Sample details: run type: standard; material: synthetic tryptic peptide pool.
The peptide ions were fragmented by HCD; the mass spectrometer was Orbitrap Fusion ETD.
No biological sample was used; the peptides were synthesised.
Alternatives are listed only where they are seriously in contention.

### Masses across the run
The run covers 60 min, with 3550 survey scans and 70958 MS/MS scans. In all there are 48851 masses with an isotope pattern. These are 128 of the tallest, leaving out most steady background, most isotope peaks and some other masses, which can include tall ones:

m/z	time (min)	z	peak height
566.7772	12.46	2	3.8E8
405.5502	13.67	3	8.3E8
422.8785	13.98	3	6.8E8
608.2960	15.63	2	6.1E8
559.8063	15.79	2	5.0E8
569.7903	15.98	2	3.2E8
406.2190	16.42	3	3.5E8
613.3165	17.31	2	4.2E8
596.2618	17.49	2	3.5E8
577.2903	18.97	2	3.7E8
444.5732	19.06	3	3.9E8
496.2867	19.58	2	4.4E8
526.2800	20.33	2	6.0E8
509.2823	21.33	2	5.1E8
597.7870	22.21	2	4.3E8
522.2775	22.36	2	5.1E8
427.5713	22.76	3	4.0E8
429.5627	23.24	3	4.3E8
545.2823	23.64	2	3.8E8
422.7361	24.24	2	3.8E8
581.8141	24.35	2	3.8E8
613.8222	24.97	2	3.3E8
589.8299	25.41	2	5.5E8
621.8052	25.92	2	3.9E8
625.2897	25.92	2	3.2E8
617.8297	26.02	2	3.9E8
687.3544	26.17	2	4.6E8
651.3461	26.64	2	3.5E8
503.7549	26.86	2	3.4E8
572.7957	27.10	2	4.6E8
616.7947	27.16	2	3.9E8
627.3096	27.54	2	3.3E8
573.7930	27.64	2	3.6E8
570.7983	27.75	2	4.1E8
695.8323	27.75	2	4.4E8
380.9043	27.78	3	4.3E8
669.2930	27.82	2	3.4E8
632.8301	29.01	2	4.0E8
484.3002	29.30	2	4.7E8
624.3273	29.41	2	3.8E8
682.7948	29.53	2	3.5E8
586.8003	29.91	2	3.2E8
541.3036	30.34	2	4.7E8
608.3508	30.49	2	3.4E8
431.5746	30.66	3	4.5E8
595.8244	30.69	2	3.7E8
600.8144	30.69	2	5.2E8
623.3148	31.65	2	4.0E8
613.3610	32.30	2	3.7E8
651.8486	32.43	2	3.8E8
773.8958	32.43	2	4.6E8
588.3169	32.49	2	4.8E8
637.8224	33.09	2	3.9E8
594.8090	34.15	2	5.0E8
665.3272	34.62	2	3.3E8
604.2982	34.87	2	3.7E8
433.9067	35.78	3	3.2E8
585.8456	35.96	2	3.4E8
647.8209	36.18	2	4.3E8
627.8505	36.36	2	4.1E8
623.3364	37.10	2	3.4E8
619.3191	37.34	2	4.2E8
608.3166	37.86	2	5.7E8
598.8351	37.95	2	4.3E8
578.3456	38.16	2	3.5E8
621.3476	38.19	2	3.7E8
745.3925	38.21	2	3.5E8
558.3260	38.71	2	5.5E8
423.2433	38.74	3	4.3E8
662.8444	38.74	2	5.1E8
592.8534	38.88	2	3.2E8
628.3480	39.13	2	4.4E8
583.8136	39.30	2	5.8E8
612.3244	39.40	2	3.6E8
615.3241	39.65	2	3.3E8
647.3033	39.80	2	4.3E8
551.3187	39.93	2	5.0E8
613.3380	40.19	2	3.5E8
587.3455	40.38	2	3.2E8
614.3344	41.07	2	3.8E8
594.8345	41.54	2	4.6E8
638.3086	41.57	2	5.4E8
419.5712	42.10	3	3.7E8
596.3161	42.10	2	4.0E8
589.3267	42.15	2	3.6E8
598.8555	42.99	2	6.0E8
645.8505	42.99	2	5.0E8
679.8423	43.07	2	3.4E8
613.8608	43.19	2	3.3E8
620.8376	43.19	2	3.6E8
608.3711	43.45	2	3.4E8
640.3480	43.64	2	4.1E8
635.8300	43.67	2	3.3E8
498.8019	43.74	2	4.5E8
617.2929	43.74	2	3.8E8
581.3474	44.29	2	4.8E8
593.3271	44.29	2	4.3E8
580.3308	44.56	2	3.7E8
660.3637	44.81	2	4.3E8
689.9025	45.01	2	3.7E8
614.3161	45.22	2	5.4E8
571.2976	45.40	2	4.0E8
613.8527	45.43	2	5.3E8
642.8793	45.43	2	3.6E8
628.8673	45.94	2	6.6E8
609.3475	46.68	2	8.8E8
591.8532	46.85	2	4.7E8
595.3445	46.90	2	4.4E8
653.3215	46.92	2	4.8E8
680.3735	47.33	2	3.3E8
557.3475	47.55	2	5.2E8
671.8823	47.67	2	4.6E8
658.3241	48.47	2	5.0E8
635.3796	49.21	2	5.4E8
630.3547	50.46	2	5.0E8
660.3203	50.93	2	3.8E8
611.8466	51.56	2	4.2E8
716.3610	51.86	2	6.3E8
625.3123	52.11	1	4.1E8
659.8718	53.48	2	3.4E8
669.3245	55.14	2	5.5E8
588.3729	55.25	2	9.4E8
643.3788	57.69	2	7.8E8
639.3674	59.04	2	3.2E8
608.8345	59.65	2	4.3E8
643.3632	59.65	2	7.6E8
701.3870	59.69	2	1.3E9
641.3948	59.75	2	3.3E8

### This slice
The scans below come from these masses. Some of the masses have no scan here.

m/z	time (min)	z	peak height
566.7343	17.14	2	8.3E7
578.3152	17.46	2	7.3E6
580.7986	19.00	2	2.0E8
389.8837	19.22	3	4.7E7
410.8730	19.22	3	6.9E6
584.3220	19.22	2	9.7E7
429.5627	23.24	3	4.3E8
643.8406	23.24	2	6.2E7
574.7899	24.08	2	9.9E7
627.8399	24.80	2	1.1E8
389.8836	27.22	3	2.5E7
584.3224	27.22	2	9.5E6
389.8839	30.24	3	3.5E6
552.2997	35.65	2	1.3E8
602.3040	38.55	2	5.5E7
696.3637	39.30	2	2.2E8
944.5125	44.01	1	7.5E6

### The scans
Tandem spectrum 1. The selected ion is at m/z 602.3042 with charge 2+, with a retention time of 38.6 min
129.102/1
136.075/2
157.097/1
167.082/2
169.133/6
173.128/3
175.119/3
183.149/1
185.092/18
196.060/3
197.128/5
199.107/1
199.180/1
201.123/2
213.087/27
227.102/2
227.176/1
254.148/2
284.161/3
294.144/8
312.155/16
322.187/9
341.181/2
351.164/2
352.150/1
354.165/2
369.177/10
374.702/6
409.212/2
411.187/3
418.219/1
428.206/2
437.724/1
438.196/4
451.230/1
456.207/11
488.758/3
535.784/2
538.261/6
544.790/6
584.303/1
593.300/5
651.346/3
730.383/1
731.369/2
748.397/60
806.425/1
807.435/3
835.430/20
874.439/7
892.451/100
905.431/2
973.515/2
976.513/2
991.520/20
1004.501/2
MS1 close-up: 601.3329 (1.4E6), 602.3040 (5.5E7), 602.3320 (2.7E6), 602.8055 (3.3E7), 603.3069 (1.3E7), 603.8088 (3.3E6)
Peak identities: y1 = 175.119, y2 = 322.187, y3 = 451.230, y4 = 538.261, y5 = 651.346, y6 = 748.397, y6++ = 374.702, y7 = 835.430, y7++ = 418.219, y8 = 892.451, y9 = 991.520, y10++ = 544.790, b2 = 213.087, b3 = 312.155, b4 = 369.177, b5 = 456.207, y6-H2O = 730.383, y6-NH3 = 731.369, y7-H2O++ = 409.212, y8-H2O = 874.439, y8-H2O++ = 437.724, y9-H2O = 973.515, y10-H2O++ = 535.784, b3-H2O = 294.144, b4-H2O = 351.164, b5-H2O = 438.196, a2 = 185.092, a3 = 284.161, a4 = 341.181, p-H2O++ = 593.300, int. VG-CO = 129.102, int. VG = 157.097, int. PV-CO = 169.133, int. LS-CO = 173.128, int. PV = 197.128, int. LS = 201.123, int. PVG = 254.148
Best candidate: DPVGSPLSEFR (99%)

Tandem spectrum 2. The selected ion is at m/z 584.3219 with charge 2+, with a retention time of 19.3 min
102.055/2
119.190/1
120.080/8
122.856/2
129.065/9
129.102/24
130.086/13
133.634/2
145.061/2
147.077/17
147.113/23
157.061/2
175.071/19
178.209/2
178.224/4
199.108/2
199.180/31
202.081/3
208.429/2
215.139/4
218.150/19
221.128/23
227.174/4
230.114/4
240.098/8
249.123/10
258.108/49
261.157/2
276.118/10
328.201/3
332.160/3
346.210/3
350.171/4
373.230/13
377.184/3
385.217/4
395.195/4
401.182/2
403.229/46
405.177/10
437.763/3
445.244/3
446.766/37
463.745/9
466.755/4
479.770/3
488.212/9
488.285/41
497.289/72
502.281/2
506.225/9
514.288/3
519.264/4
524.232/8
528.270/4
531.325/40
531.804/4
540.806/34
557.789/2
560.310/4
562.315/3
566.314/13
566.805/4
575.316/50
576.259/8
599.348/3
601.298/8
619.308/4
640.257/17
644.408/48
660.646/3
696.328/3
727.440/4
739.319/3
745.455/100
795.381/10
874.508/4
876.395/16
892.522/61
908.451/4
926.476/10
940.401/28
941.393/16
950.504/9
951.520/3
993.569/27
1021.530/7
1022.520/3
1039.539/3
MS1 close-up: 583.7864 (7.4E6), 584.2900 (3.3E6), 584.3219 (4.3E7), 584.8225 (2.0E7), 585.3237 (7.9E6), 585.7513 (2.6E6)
Peak identities: y1 = 147.113, y2 = 218.150, y3 = 346.210, y4 = 403.229, y5 = 531.325, y6 = 644.408, y7 = 745.455, y7++ = 373.230, y8 = 892.522, y8++ = 446.766, y9 = 993.569, y9++ = 497.289, y10++ = 540.806, b2 = 175.071, b3 = 276.118, b5 = 524.232, b10 = 1021.530, y1-H2O = 129.102, y1-NH3 = 130.086, y3-H2O = 328.201, y4-H2O = 385.217, y7-H2O = 727.440, y8-H2O = 874.508, y8-H2O++ = 437.763, y9-H2O++ = 488.285, y10-H2O++ = 531.804, b2-H2O = 157.061, b3-H2O = 258.108, b4-H2O = 405.177, b5-H2O = 506.225, b6-H2O = 619.308, a2 = 147.077, p-H2O++ = 575.316, int. TL = 215.139, int. TF-CO = 221.128, int. TF = 249.123, int. TFT-H2O = 332.160, int. TFT = 350.171, imm F = 120.080, b10 isotope = 1022.520
Best candidate: SSTFTLKGQAK (99%)

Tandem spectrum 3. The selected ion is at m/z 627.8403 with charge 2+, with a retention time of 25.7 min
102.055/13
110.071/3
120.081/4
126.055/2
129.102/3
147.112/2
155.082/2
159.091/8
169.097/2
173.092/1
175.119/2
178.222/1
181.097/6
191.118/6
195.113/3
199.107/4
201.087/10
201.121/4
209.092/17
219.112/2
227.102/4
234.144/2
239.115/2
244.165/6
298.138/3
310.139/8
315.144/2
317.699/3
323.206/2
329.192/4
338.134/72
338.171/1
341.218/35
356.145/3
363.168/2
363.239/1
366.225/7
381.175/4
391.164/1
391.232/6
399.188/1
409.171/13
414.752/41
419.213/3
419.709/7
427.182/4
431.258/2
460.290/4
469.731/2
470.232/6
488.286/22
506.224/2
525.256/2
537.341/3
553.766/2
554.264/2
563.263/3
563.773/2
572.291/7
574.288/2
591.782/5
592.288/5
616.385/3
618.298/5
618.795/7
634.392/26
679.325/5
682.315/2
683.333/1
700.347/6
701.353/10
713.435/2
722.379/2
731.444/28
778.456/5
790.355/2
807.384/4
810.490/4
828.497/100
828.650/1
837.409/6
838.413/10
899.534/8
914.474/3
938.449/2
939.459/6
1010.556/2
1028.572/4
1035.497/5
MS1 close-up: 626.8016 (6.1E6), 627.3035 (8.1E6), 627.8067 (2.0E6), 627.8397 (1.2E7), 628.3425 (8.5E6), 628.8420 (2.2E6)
Peak identities: y1 = 147.112, y2 = 244.165, y3 = 341.218, y5 = 537.341, y6 = 634.392, y6++ = 317.699, y7 = 731.444, y7++ = 366.225, y8 = 828.497, y8++ = 414.752, y9 = 899.534, y10 = 1028.572, b2 = 227.102, b3 = 356.145, b4 = 427.182, y1-H2O = 129.102, y3-H2O = 323.206, b2-H2O = 209.092, b3-H2O = 338.134, b4-H2O = 409.171, b5-H2O = 506.224, a1 = 102.055, a2 = 199.107, a4 = 399.188, int. AP = 169.097, int. EA-CO = 173.092, int. PP = 195.113, int. EA = 201.087, int. PEA = 298.138, int. PPPV = 391.232, int. PPPPV = 488.286
Best candidate: EPEAPPPPVPPK (99%)
Looks chimeric with: AGWTHQGWGPR [z=2] - y1 = 175.119, b3 = 315.144, y3 = 329.192, y5 = 572.291, y6 = 700.347, y7 = 837.409, y8 = 938.449

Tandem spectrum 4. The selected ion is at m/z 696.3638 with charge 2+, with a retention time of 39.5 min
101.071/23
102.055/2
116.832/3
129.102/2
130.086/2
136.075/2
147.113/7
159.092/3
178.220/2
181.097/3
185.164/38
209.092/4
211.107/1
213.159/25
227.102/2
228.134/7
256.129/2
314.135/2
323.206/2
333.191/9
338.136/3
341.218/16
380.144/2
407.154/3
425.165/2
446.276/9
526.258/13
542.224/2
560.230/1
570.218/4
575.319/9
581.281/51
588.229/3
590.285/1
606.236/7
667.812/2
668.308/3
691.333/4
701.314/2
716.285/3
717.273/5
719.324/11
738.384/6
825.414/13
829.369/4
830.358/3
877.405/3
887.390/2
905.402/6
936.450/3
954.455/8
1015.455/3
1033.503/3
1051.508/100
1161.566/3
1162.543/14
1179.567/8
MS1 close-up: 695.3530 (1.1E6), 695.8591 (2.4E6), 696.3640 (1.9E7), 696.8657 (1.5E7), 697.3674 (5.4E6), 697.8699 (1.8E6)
Peak identities: y1 = 147.113, y2 = 333.191, y3 = 446.276, y4 = 575.319, y5 = 738.384, y6 = 825.414, y7 = 954.455, y8 = 1051.508, y8++ = 526.258, y9 = 1179.567, y9++ = 590.285, b2 = 213.159, b3 = 341.218, y1-H2O = 129.102, y1-NH3 = 130.086, y7-H2O = 936.450, y8-H2O = 1033.503, y9-H2O = 1161.566, y9-NH3 = 1162.543, y9-H2O++ = 581.281, b3-H2O = 323.206, a2 = 185.164, int. PE-H2O = 209.092, int. PE = 227.102, int. VQ = 228.134, int. PES = 314.135, int. ESY = 380.144, int. PESYE = 606.236, int. PESYEL = 719.324, imm Q = 101.071, imm E = 102.055, imm Y = 136.075, imm W = 159.092
Best candidate: IVQPESYELWK (99%)

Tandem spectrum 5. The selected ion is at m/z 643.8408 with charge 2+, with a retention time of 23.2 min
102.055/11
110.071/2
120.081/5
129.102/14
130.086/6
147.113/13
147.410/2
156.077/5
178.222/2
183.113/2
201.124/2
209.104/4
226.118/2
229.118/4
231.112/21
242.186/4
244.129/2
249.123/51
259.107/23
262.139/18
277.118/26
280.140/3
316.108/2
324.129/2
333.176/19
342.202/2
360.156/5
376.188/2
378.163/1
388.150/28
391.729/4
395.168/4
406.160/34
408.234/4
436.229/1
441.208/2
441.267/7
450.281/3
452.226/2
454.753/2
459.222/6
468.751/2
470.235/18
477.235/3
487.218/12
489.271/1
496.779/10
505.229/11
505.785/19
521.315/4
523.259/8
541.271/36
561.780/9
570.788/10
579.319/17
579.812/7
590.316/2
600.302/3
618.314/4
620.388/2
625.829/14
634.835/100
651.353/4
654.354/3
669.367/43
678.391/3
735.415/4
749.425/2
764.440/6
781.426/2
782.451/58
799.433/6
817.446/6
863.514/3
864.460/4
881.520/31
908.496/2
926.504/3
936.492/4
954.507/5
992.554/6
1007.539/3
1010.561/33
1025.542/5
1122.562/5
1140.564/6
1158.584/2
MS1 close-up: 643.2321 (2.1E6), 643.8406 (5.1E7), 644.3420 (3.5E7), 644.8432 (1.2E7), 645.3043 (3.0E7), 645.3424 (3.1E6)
Peak identities: y1 = 147.113, y2 = 262.139, y3 = 333.176, y4 = 470.235, y5 = 541.271, y6 = 669.367, y7 = 782.451, y7++ = 391.729, y8 = 881.520, y8++ = 441.267, y9 = 1010.561, y9++ = 505.785, y10++ = 579.319, b2 = 277.118, b3 = 406.160, b4 = 505.229, b5 = 618.314, b7 = 817.446, b8 = 954.507, b9 = 1025.542, b10 = 1140.564, b10++ = 570.788, y1-H2O = 129.102, y1-NH3 = 130.086, y2-H2O = 244.129, y4-H2O = 452.226, y5-H2O = 523.259, y6-H2O = 651.353, y7-H2O = 764.440, y8-H2O = 863.514, y9-H2O = 992.554, y9-H2O++ = 496.779, b2-H2O = 259.107, b3-H2O = 388.150, b4-H2O = 487.218, b5-H2O = 600.302, b7-H2O = 799.433, b8-H2O = 936.492, b8-H2O++ = 468.751, b9-H2O = 1007.539, b10-H2O = 1122.562, b10-H2O++ = 561.780, a1 = 102.055, a2 = 249.123, a3 = 378.163, a4 = 477.235, a5 = 590.316, a8 = 926.504, p-H2O++ = 634.835, int. EV-CO = 201.124, int. AH = 209.104, int. EV = 229.118, int. LK = 242.186, int. AHA = 280.140, int. HAD = 324.129, int. EVL = 342.202, int. FEV = 376.188, int. AHAD = 395.168, int. KAHA = 408.234, int. LKAH = 450.281, int. FEVL = 489.271, imm H = 110.071, imm F = 120.081, y10++ isotope = 579.812
Best candidate: EFEVLKAHADK (99%)

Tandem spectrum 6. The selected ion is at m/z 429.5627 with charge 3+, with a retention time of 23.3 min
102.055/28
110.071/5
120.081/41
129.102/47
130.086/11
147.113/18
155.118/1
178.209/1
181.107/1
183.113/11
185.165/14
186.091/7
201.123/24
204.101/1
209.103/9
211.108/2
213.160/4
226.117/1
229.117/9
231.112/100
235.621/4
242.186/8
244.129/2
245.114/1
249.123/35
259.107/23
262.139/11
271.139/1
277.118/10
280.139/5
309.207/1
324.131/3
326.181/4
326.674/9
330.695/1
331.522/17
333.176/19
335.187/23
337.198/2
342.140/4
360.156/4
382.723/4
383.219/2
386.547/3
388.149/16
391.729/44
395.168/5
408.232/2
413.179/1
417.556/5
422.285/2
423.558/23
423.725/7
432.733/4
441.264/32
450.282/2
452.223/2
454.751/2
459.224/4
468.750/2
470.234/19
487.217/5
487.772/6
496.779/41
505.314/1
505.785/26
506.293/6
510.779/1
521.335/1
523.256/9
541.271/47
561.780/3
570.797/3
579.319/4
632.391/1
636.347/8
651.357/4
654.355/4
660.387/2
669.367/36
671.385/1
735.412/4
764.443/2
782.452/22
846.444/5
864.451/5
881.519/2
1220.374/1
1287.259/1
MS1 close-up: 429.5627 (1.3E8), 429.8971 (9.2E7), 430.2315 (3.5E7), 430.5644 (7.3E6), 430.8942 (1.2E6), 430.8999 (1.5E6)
Same neutral mass as scan 5, at another charge and at about the same time. The peaks in common include scan 5's y5, y6, y7, y7++, y8, y8++, y9++ and y10++.
Peak identities: y1 = 147.113, y2 = 262.139, y3 = 333.176, y4 = 470.234, y4++ = 235.621, y5 = 541.271, y5++ = 271.139, y6 = 669.367, y6++ = 335.187, y7 = 782.452, y7++ = 391.729, y8 = 881.519, y8++ = 441.264, y9++ = 505.785, y10++ = 579.319, y10+++ = 386.547, b2 = 277.118, y1-H2O = 129.102, y1-NH3 = 130.086, y2-H2O = 244.129, y2-NH3 = 245.114, y4-H2O = 452.223, y6-H2O = 651.357, y6-H2O++ = 326.181, y6-NH3++ = 326.674, y7-H2O = 764.443, y7-H2O++ = 382.723, y7-NH3++ = 383.219, y9-H2O++ = 496.779, b2-H2O = 259.107, b3-H2O = 388.149, b4-H2O = 487.217, b8-H2O++ = 468.750, b10-H2O++ = 561.780, a1 = 102.055, a2 = 249.123, p-H2O+++ = 423.558, int. AH-CO = 181.107, int. VL-CO = 185.165, int. EV-CO = 201.123, int. AH = 209.103, int. EV-H2O = 211.108, int. VL = 213.160, int. EV = 229.117, int. LK = 242.186, int. AHA = 280.139, int. HAD = 324.131, int. KAH = 337.198, int. AHAD = 395.168, int. KAHA = 408.232, int. LKAH = 450.282, imm H = 110.071, imm F = 120.081, y9++ isotope = 506.293
Best candidate: EFEVLKAHADK (99%)

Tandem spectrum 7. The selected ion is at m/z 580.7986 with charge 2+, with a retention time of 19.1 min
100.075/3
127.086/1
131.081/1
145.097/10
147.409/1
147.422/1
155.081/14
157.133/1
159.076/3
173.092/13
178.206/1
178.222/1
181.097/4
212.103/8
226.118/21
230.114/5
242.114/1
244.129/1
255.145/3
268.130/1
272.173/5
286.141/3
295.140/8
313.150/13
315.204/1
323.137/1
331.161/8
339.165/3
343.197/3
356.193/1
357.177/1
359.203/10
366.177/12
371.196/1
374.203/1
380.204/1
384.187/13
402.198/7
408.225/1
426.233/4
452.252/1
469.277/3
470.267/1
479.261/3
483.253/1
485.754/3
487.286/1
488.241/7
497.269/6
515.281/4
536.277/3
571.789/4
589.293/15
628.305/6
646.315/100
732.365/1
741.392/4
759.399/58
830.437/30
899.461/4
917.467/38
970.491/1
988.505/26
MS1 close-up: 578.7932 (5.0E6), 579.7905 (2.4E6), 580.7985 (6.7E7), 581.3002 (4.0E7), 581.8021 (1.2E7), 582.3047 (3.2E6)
Peak identities: y2 = 272.173, y3 = 359.203, y4 = 488.241, y5 = 589.293, y6 = 646.315, y7 = 759.399, y7++ = 380.204, y8 = 830.437, y9 = 917.467, y10 = 988.505, b2 = 173.092, b3 = 244.129, b4 = 331.161, b5 = 402.198, b6 = 515.281, y2-NH3 = 255.145, y6-H2O = 628.305, y7-H2O = 741.392, y7-H2O++ = 371.196, y9-H2O = 899.461, y10-H2O = 970.491, y10-H2O++ = 485.754, y11-H2O++ = 536.277, b2-H2O = 155.081, b3-H2O = 226.118, b4-H2O = 313.150, b5-H2O = 384.187, b6-H2O = 497.269, a2 = 145.097, a5 = 374.203, a6 = 487.286, p-H2O++ = 571.789, int. AS-CO = 131.081, int. AS = 159.076, int. ASA-H2O = 212.103, int. ASA = 230.114, int. ASAL = 343.197
Best candidate: ATASALGTESPR (99%)

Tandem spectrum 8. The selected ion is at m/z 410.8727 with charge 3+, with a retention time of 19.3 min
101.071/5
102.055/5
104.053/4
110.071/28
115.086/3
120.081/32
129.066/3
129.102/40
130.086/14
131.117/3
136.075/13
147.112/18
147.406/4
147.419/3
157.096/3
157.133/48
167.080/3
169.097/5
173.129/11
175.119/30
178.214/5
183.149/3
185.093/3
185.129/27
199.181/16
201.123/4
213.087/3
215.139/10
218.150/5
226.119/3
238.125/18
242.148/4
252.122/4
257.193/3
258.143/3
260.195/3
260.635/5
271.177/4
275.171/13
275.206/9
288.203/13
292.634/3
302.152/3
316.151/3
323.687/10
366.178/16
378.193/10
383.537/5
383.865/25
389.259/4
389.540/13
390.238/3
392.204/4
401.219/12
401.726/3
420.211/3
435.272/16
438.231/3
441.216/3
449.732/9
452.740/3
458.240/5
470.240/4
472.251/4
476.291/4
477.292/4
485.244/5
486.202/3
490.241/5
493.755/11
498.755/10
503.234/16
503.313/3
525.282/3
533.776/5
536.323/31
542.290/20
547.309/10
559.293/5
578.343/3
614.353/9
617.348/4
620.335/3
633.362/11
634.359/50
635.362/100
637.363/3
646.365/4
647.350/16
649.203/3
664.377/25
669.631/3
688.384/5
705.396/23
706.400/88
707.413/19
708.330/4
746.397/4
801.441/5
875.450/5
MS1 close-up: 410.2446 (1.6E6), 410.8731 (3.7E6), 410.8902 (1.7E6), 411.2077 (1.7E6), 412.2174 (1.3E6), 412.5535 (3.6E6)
Peak identities: y1 = 175.119, y2 = 288.203, y3 = 435.272, y4 = 536.323, y5 = 664.377, y6 = 801.441, y6++ = 401.219, y7++ = 458.240, y8++ = 493.755, y9++ = 542.290, y2-NH3 = 271.177, y5-H2O = 646.365, y5-NH3 = 647.350, y5-H2O++ = 323.687, y6-H2O++ = 392.204, y7-NH3++ = 449.732, y8-NH3++ = 485.244, y9-NH3++ = 533.776, b4-CH4SO = 366.178, b5-CH4SO = 503.234, p-CH4SO+++ = 389.540, imm Q = 101.071, imm M = 104.053, imm H = 110.071, imm F = 120.081, y6++ isotope = 401.726
Best candidate: M[Oxidation]PANHQTFLR (99%)

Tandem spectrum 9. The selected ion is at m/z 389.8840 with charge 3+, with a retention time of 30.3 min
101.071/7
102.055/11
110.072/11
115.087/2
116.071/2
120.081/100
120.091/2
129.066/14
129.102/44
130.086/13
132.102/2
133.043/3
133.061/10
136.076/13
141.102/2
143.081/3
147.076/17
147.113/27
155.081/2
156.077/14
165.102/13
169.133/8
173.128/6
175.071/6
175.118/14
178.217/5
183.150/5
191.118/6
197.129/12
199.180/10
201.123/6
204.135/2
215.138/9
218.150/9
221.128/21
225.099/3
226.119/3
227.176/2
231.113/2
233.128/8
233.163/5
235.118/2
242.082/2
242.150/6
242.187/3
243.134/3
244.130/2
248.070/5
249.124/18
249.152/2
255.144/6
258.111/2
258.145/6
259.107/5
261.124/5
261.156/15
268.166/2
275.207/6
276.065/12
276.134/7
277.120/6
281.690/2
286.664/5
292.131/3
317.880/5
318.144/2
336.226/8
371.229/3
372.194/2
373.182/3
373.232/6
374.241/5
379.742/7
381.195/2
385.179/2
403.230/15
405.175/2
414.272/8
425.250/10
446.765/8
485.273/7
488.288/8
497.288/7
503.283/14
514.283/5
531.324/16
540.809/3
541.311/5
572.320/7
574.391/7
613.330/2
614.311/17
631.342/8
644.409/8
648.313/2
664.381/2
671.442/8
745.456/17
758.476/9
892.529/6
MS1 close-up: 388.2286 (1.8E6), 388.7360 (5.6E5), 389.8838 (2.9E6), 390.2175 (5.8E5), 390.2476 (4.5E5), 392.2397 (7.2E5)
Same neutral mass as scan 2, in a different charge state, but 11 min later. Shared peaks include that scan's y5, y6, y7, y7++, y8, y8++, y9++ and y10++.
Peak identities: y1 = 147.113, y2 = 218.150, y4 = 403.230, y5 = 531.324, y6 = 644.409, y7 = 745.456, y7++ = 373.232, y8 = 892.529, y8++ = 446.765, y9++ = 497.288, y10++ = 540.809, b2 = 175.071, y1-H2O = 129.102, y1-NH3 = 130.086, y2-NH3 = 201.123, y9-H2O++ = 488.288, b3-H2O = 258.111, b4-H2O = 405.175, a2 = 147.076, imm Q = 101.071, imm F = 120.081
Best candidate: SSTFTLKGQAK (99%)

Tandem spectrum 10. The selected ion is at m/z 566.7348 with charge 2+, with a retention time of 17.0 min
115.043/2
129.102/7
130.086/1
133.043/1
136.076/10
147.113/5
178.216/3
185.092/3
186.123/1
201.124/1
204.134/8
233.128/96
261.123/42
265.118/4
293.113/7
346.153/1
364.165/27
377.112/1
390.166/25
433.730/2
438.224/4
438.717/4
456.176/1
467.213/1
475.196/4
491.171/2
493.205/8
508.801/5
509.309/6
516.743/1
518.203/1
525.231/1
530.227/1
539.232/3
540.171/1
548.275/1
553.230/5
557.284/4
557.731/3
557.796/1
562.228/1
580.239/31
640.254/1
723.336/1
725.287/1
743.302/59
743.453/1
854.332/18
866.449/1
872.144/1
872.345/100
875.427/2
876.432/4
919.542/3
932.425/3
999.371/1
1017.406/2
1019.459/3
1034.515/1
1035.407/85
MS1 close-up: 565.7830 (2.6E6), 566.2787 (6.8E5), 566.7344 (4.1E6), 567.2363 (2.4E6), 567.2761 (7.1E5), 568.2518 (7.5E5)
Peak identities: y1 = 147.113, y2 = 204.134, y3 = 364.165, y4 = 493.205, y5 = 580.239, y6 = 743.302, y7 = 872.345, y8 = 1035.407, y8++ = 518.203, b2 = 261.123, b3 = 390.166, b4 = 553.230, b5 = 640.254, y1-H2O = 129.102, y1-NH3 = 130.086, y2-H2O = 186.123, y3-H2O = 346.153, y4-H2O = 475.196, y5-H2O = 562.228, y6-H2O = 725.287, y7-H2O = 854.332, y8-H2O = 1017.406, a2 = 233.128, a4 = 525.231, p-H2O++ = 557.731, int. YE-CO = 265.118, int. YE = 293.113, int. SEC[Carbamidomethyl] = 377.112, int. YEY = 456.176, int. YSEC[Carbamidomethyl] = 540.171, imm C(cam) = 133.043, imm Y = 136.076
Best candidate: PYEYSEC[Carbamidomethyl]GK (99%)

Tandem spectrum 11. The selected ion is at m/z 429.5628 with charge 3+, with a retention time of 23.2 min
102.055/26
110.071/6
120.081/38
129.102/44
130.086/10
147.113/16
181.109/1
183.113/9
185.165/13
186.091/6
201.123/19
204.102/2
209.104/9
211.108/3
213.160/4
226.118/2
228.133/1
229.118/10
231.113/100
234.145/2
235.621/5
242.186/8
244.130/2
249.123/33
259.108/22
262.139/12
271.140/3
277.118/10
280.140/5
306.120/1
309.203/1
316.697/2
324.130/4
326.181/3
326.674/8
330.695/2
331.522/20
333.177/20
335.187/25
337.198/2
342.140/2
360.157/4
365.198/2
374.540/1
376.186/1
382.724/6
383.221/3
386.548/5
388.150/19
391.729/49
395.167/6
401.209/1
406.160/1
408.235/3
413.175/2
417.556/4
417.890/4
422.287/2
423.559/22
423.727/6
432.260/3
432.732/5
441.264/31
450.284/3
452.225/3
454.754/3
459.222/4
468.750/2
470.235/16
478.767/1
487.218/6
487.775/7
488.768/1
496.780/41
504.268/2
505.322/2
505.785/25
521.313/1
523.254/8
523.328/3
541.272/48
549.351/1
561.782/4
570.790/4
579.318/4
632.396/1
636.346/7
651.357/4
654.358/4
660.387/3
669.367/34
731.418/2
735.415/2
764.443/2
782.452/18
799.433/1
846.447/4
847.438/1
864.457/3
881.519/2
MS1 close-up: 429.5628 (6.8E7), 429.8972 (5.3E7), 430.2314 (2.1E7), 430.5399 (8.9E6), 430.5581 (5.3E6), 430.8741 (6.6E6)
The same precursor as scan 6 and at about the same time. Shared peaks include scan 6's y6++, y7, y7++, y8, y8++, y9++, y10++ and y10+++.
Peak identities: y1 = 147.113, y2 = 262.139, y3 = 333.177, y4 = 470.235, y4++ = 235.621, y5 = 541.272, y5++ = 271.140, y6 = 669.367, y6++ = 335.187, y7 = 782.452, y7++ = 391.729, y8 = 881.519, y8++ = 441.264, y9++ = 505.785, y10++ = 579.318, y10+++ = 386.548, b2 = 277.118, b3 = 406.160, b10++ = 570.790, y1-H2O = 129.102, y1-NH3 = 130.086, y2-H2O = 244.130, y4-H2O = 452.225, y6-H2O = 651.357, y6-H2O++ = 326.181, y6-NH3++ = 326.674, y7-H2O = 764.443, y7-H2O++ = 382.724, y8-H2O++ = 432.260, y9-H2O++ = 496.780, b2-H2O = 259.108, b3-H2O = 388.150, b4-H2O = 487.218, b6-NH3++ = 365.198, b7-H2O = 799.433, b8-H2O++ = 468.750, b9-H2O++ = 504.268, b10-H2O++ = 561.782, a1 = 102.055, a2 = 249.123, p-H2O+++ = 423.559, int. AH-CO = 181.109, int. VL-CO = 185.165, int. EV-CO = 201.123, int. AH = 209.104, int. EV-H2O = 211.108, int. VL = 213.160, int. EV = 229.118, int. LK = 242.186, int. AHA = 280.140, int. HAD = 324.130, int. KAH = 337.198, int. FEV = 376.186, int. AHAD = 395.167, int. KAHA = 408.235, int. LKAH = 450.284, imm H = 110.071, imm F = 120.081, y7-H2O++ isotope = 383.221
Best candidate: EFEVLKAHADK (99%)

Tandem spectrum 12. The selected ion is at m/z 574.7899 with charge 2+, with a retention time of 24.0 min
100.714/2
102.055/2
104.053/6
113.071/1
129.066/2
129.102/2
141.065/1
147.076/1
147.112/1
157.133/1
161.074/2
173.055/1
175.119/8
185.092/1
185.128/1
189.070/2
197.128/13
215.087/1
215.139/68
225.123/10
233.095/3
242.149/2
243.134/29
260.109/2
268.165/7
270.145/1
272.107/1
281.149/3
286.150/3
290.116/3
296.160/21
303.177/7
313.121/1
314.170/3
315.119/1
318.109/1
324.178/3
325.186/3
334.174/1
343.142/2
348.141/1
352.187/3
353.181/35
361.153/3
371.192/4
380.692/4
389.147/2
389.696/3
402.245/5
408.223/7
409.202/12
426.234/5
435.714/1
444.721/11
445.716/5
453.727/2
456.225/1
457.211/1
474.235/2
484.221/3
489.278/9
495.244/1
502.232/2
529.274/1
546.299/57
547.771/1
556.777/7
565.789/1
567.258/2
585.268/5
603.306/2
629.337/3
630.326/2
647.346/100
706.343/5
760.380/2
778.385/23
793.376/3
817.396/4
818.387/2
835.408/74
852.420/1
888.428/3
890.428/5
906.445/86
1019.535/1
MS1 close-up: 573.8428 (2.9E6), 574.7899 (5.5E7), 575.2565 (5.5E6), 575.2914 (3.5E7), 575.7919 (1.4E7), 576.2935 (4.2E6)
Peak identities: y1 = 175.119, y2 = 303.177, y3 = 402.245, y4 = 489.278, y5 = 546.299, y6 = 647.346, y6++ = 324.178, y7 = 778.385, y7++ = 389.696, y8 = 835.408, y9 = 906.445, y9++ = 453.727, y10 = 1019.535, b2 = 243.134, b3 = 314.170, b4 = 371.192, b5 = 502.232, y2-NH3 = 286.150, y5-NH3 = 529.274, y6-H2O = 629.337, y7-H2O = 760.380, y7-H2O++ = 380.692, y8-H2O = 817.396, y8-NH3 = 818.387, y8-H2O++ = 409.202, y9-H2O = 888.428, y9-H2O++ = 444.721, b2-H2O = 225.123, b3-H2O = 296.160, b4-H2O = 353.181, b5-H2O = 484.221, b6-H2O = 585.268, a1 = 102.055, a2 = 215.139, a5 = 474.235, p-H2O++ = 565.789, int. AG = 129.066, int. LA-CO = 157.133, int. GM-CO = 161.074, int. LA = 185.128, int. GM = 189.070, int. MT-H2O = 215.087, int. MT = 233.095, int. LAG = 242.149, int. AGM = 260.109, int. GMT-H2O = 272.107, int. GMT = 290.116, int. AGMT = 361.153, imm M = 104.053
Best candidate: ELAGMTGSVQR (99%)

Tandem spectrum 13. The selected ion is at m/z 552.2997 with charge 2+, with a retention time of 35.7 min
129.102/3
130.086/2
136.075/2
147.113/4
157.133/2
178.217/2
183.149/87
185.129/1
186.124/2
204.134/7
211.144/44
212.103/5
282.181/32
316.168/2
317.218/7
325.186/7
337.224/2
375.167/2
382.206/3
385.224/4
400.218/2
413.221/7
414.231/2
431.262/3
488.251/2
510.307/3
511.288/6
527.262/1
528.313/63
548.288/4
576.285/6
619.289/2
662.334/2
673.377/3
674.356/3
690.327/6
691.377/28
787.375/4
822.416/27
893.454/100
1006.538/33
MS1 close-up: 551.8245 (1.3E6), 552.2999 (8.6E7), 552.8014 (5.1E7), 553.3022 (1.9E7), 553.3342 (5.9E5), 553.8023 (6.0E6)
Peak identities: y1 = 147.113, y2 = 204.134, y3 = 317.218, y4 = 431.262, y5 = 528.313, y6 = 691.377, y7 = 822.416, y8 = 893.454, y9 = 1006.538, b2 = 211.144, b3 = 282.181, b4 = 413.221, b5 = 576.285, b7 = 787.375, y1-H2O = 129.102, y1-NH3 = 130.086, y2-H2O = 186.124, y4-NH3 = 414.231, y5-NH3 = 511.288, y6-NH3 = 674.356, a2 = 183.149, a4 = 385.224, a5 = 548.288, int. LA-CO = 157.133, int. LA = 185.129, int. PN = 212.103, int. LAM = 316.168, int. PNL = 325.186, int. YPN = 375.167, int. PNLG = 382.206, int. YPNL = 488.251, imm Y = 136.075
Best candidate: PLAMYPNLGK (99%)

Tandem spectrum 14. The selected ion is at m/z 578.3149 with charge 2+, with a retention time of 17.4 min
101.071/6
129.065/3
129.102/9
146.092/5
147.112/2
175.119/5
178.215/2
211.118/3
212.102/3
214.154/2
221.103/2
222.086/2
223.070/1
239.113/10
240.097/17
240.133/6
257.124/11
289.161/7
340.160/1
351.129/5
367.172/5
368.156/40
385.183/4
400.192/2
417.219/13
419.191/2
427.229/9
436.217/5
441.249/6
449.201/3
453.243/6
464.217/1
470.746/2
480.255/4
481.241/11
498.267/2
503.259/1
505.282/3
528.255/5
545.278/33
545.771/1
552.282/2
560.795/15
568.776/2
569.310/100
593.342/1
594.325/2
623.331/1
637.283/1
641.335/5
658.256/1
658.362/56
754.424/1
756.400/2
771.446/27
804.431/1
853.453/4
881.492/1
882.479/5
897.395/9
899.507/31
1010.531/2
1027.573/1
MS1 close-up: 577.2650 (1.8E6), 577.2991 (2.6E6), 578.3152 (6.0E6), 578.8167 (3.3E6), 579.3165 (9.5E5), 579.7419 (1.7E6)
Peak identities: y1 = 175.119, y2 = 289.161, y3 = 417.219, y4 = 545.278, y5 = 658.362, y6 = 771.446, y7 = 899.507, y8 = 1027.573, b2 = 257.124, b3 = 385.183, b4 = 498.267, y3-NH3 = 400.192, y4-NH3 = 528.255, y5-NH3 = 641.335, y6-NH3 = 754.424, y7-NH3 = 882.479, y8-NH3 = 1010.531, b2-H2O = 239.113, b2-NH3 = 240.097, b3-H2O = 367.172, b3-NH3 = 368.156, b4-H2O = 480.255, b4-NH3 = 481.241, b5-H2O = 593.342, b5-NH3 = 594.325, a1 = 101.071, p-H2O++ = 569.310
Best candidate: QQQILQQNR (99%)

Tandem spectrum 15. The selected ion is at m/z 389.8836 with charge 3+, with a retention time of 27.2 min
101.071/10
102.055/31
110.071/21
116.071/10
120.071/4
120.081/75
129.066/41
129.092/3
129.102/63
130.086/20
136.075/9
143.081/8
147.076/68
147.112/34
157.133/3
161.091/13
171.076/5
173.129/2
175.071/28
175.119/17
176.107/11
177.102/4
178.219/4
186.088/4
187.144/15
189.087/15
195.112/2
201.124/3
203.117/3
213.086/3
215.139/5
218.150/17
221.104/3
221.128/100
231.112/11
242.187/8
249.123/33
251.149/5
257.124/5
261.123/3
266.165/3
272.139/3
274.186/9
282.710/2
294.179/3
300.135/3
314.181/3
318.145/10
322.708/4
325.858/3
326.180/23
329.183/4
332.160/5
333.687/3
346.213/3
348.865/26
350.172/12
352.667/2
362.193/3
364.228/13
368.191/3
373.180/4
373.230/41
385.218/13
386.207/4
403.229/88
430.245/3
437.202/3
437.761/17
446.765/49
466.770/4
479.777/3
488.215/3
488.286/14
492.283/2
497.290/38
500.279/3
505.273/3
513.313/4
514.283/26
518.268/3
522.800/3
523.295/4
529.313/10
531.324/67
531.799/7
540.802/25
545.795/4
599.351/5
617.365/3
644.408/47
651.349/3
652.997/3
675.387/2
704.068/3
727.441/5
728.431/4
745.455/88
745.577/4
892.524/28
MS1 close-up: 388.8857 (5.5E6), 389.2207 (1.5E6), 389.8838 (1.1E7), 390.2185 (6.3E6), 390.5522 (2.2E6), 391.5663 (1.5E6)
The same neutral mass as scan 2, in a different charge state, but 8 min later. Shared peaks include scan 2's y5, y6, y7, y7++, y8, y8++, y9++ and y10++.
Peak identities: y1 = 147.112, y2 = 218.150, y4 = 403.229, y5 = 531.324, y5++ = 266.165, y6 = 644.408, y6++ = 322.708, y7 = 745.455, y7++ = 373.230, y8 = 892.524, y8++ = 446.765, y9++ = 497.290, y10++ = 540.802, b2 = 175.071, y1-H2O = 129.102, y1-NH3 = 130.086, y2-NH3 = 201.124, y3-NH3 = 329.183, y4-H2O = 385.218, y4-NH3 = 386.207, y7-H2O = 727.441, y7-NH3 = 728.431, y7-H2O++ = 364.228, y8-H2O++ = 437.761, y9-H2O++ = 488.286, y10-H2O++ = 531.799, a2 = 147.076, int. ST-CO = 161.091, int. ST-H2O = 171.076, int. GQ = 186.088, int. TL-CO = 187.144, int. ST = 189.087, int. TL = 215.139, int. TF-CO = 221.128, int. TF-H2O = 231.112, int. LK = 242.187, int. TF = 249.123, int. GQA = 257.124, int. KGQ = 314.181, int. TFT-H2O = 332.160, int. TFT = 350.172, int. STFT = 437.202, imm Q = 101.071, imm F = 120.081
Best candidate: SSTFTLKGQAK (99%)

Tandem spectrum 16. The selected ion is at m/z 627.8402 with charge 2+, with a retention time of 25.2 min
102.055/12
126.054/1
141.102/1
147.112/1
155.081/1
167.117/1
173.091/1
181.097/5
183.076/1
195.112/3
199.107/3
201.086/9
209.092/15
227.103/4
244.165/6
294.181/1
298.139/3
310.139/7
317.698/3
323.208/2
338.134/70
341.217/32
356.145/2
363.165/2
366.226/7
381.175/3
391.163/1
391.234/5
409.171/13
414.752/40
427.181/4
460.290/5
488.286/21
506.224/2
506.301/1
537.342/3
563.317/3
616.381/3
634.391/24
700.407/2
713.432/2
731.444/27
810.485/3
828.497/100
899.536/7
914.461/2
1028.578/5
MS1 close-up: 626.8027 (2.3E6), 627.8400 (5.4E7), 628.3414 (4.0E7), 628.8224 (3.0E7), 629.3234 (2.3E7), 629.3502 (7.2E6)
The same precursor as scan 3 and at about the same time. Recurring here: scan 3's y6, y6++, y7, y7++, y8, y8++, y9 and y10.
Peak identities: y1 = 147.112, y2 = 244.165, y3 = 341.217, y5 = 537.342, y6 = 634.391, y6++ = 317.698, y7 = 731.444, y7++ = 366.226, y8 = 828.497, y8++ = 414.752, y9 = 899.536, y10 = 1028.578, y11++ = 563.317, b2 = 227.103, b3 = 356.145, b4 = 427.181, b9 = 914.461, y3-H2O = 323.208, b2-H2O = 209.092, b3-H2O = 338.134, b4-H2O = 409.171, b5-H2O = 506.224, a1 = 102.055, a2 = 199.107, int. PP-CO = 167.117, int. EA-CO = 173.091, int. EA-H2O = 183.076, int. PP = 195.112, int. EA = 201.086, int. PPV = 294.181, int. PEA = 298.139, int. PPPV = 391.234, int. PPPPV = 488.286
Best candidate: EPEAPPPPVPPK (99%)

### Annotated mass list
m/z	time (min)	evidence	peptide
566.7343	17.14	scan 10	PYEYSEC[Carbamidomethyl]GK
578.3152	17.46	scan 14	QQQILQQNR
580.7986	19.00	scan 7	ATASALGTESPR
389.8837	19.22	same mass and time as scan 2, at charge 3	SSTFTLKGQAK
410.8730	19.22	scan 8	M[Oxidation]PANHQTFLR
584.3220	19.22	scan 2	SSTFTLKGQAK
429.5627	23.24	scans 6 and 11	EFEVLKAHADK
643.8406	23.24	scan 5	EFEVLKAHADK
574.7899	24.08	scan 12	ELAGMTGSVQR
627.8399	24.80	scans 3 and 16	EPEAPPPPVPPK
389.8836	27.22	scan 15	SSTFTLKGQAK
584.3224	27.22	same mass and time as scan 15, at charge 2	SSTFTLKGQAK
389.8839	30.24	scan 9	SSTFTLKGQAK
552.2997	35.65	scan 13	PLAMYPNLGK
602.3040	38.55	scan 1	DPVGSPLSEFR
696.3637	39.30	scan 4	IVQPESYELWK
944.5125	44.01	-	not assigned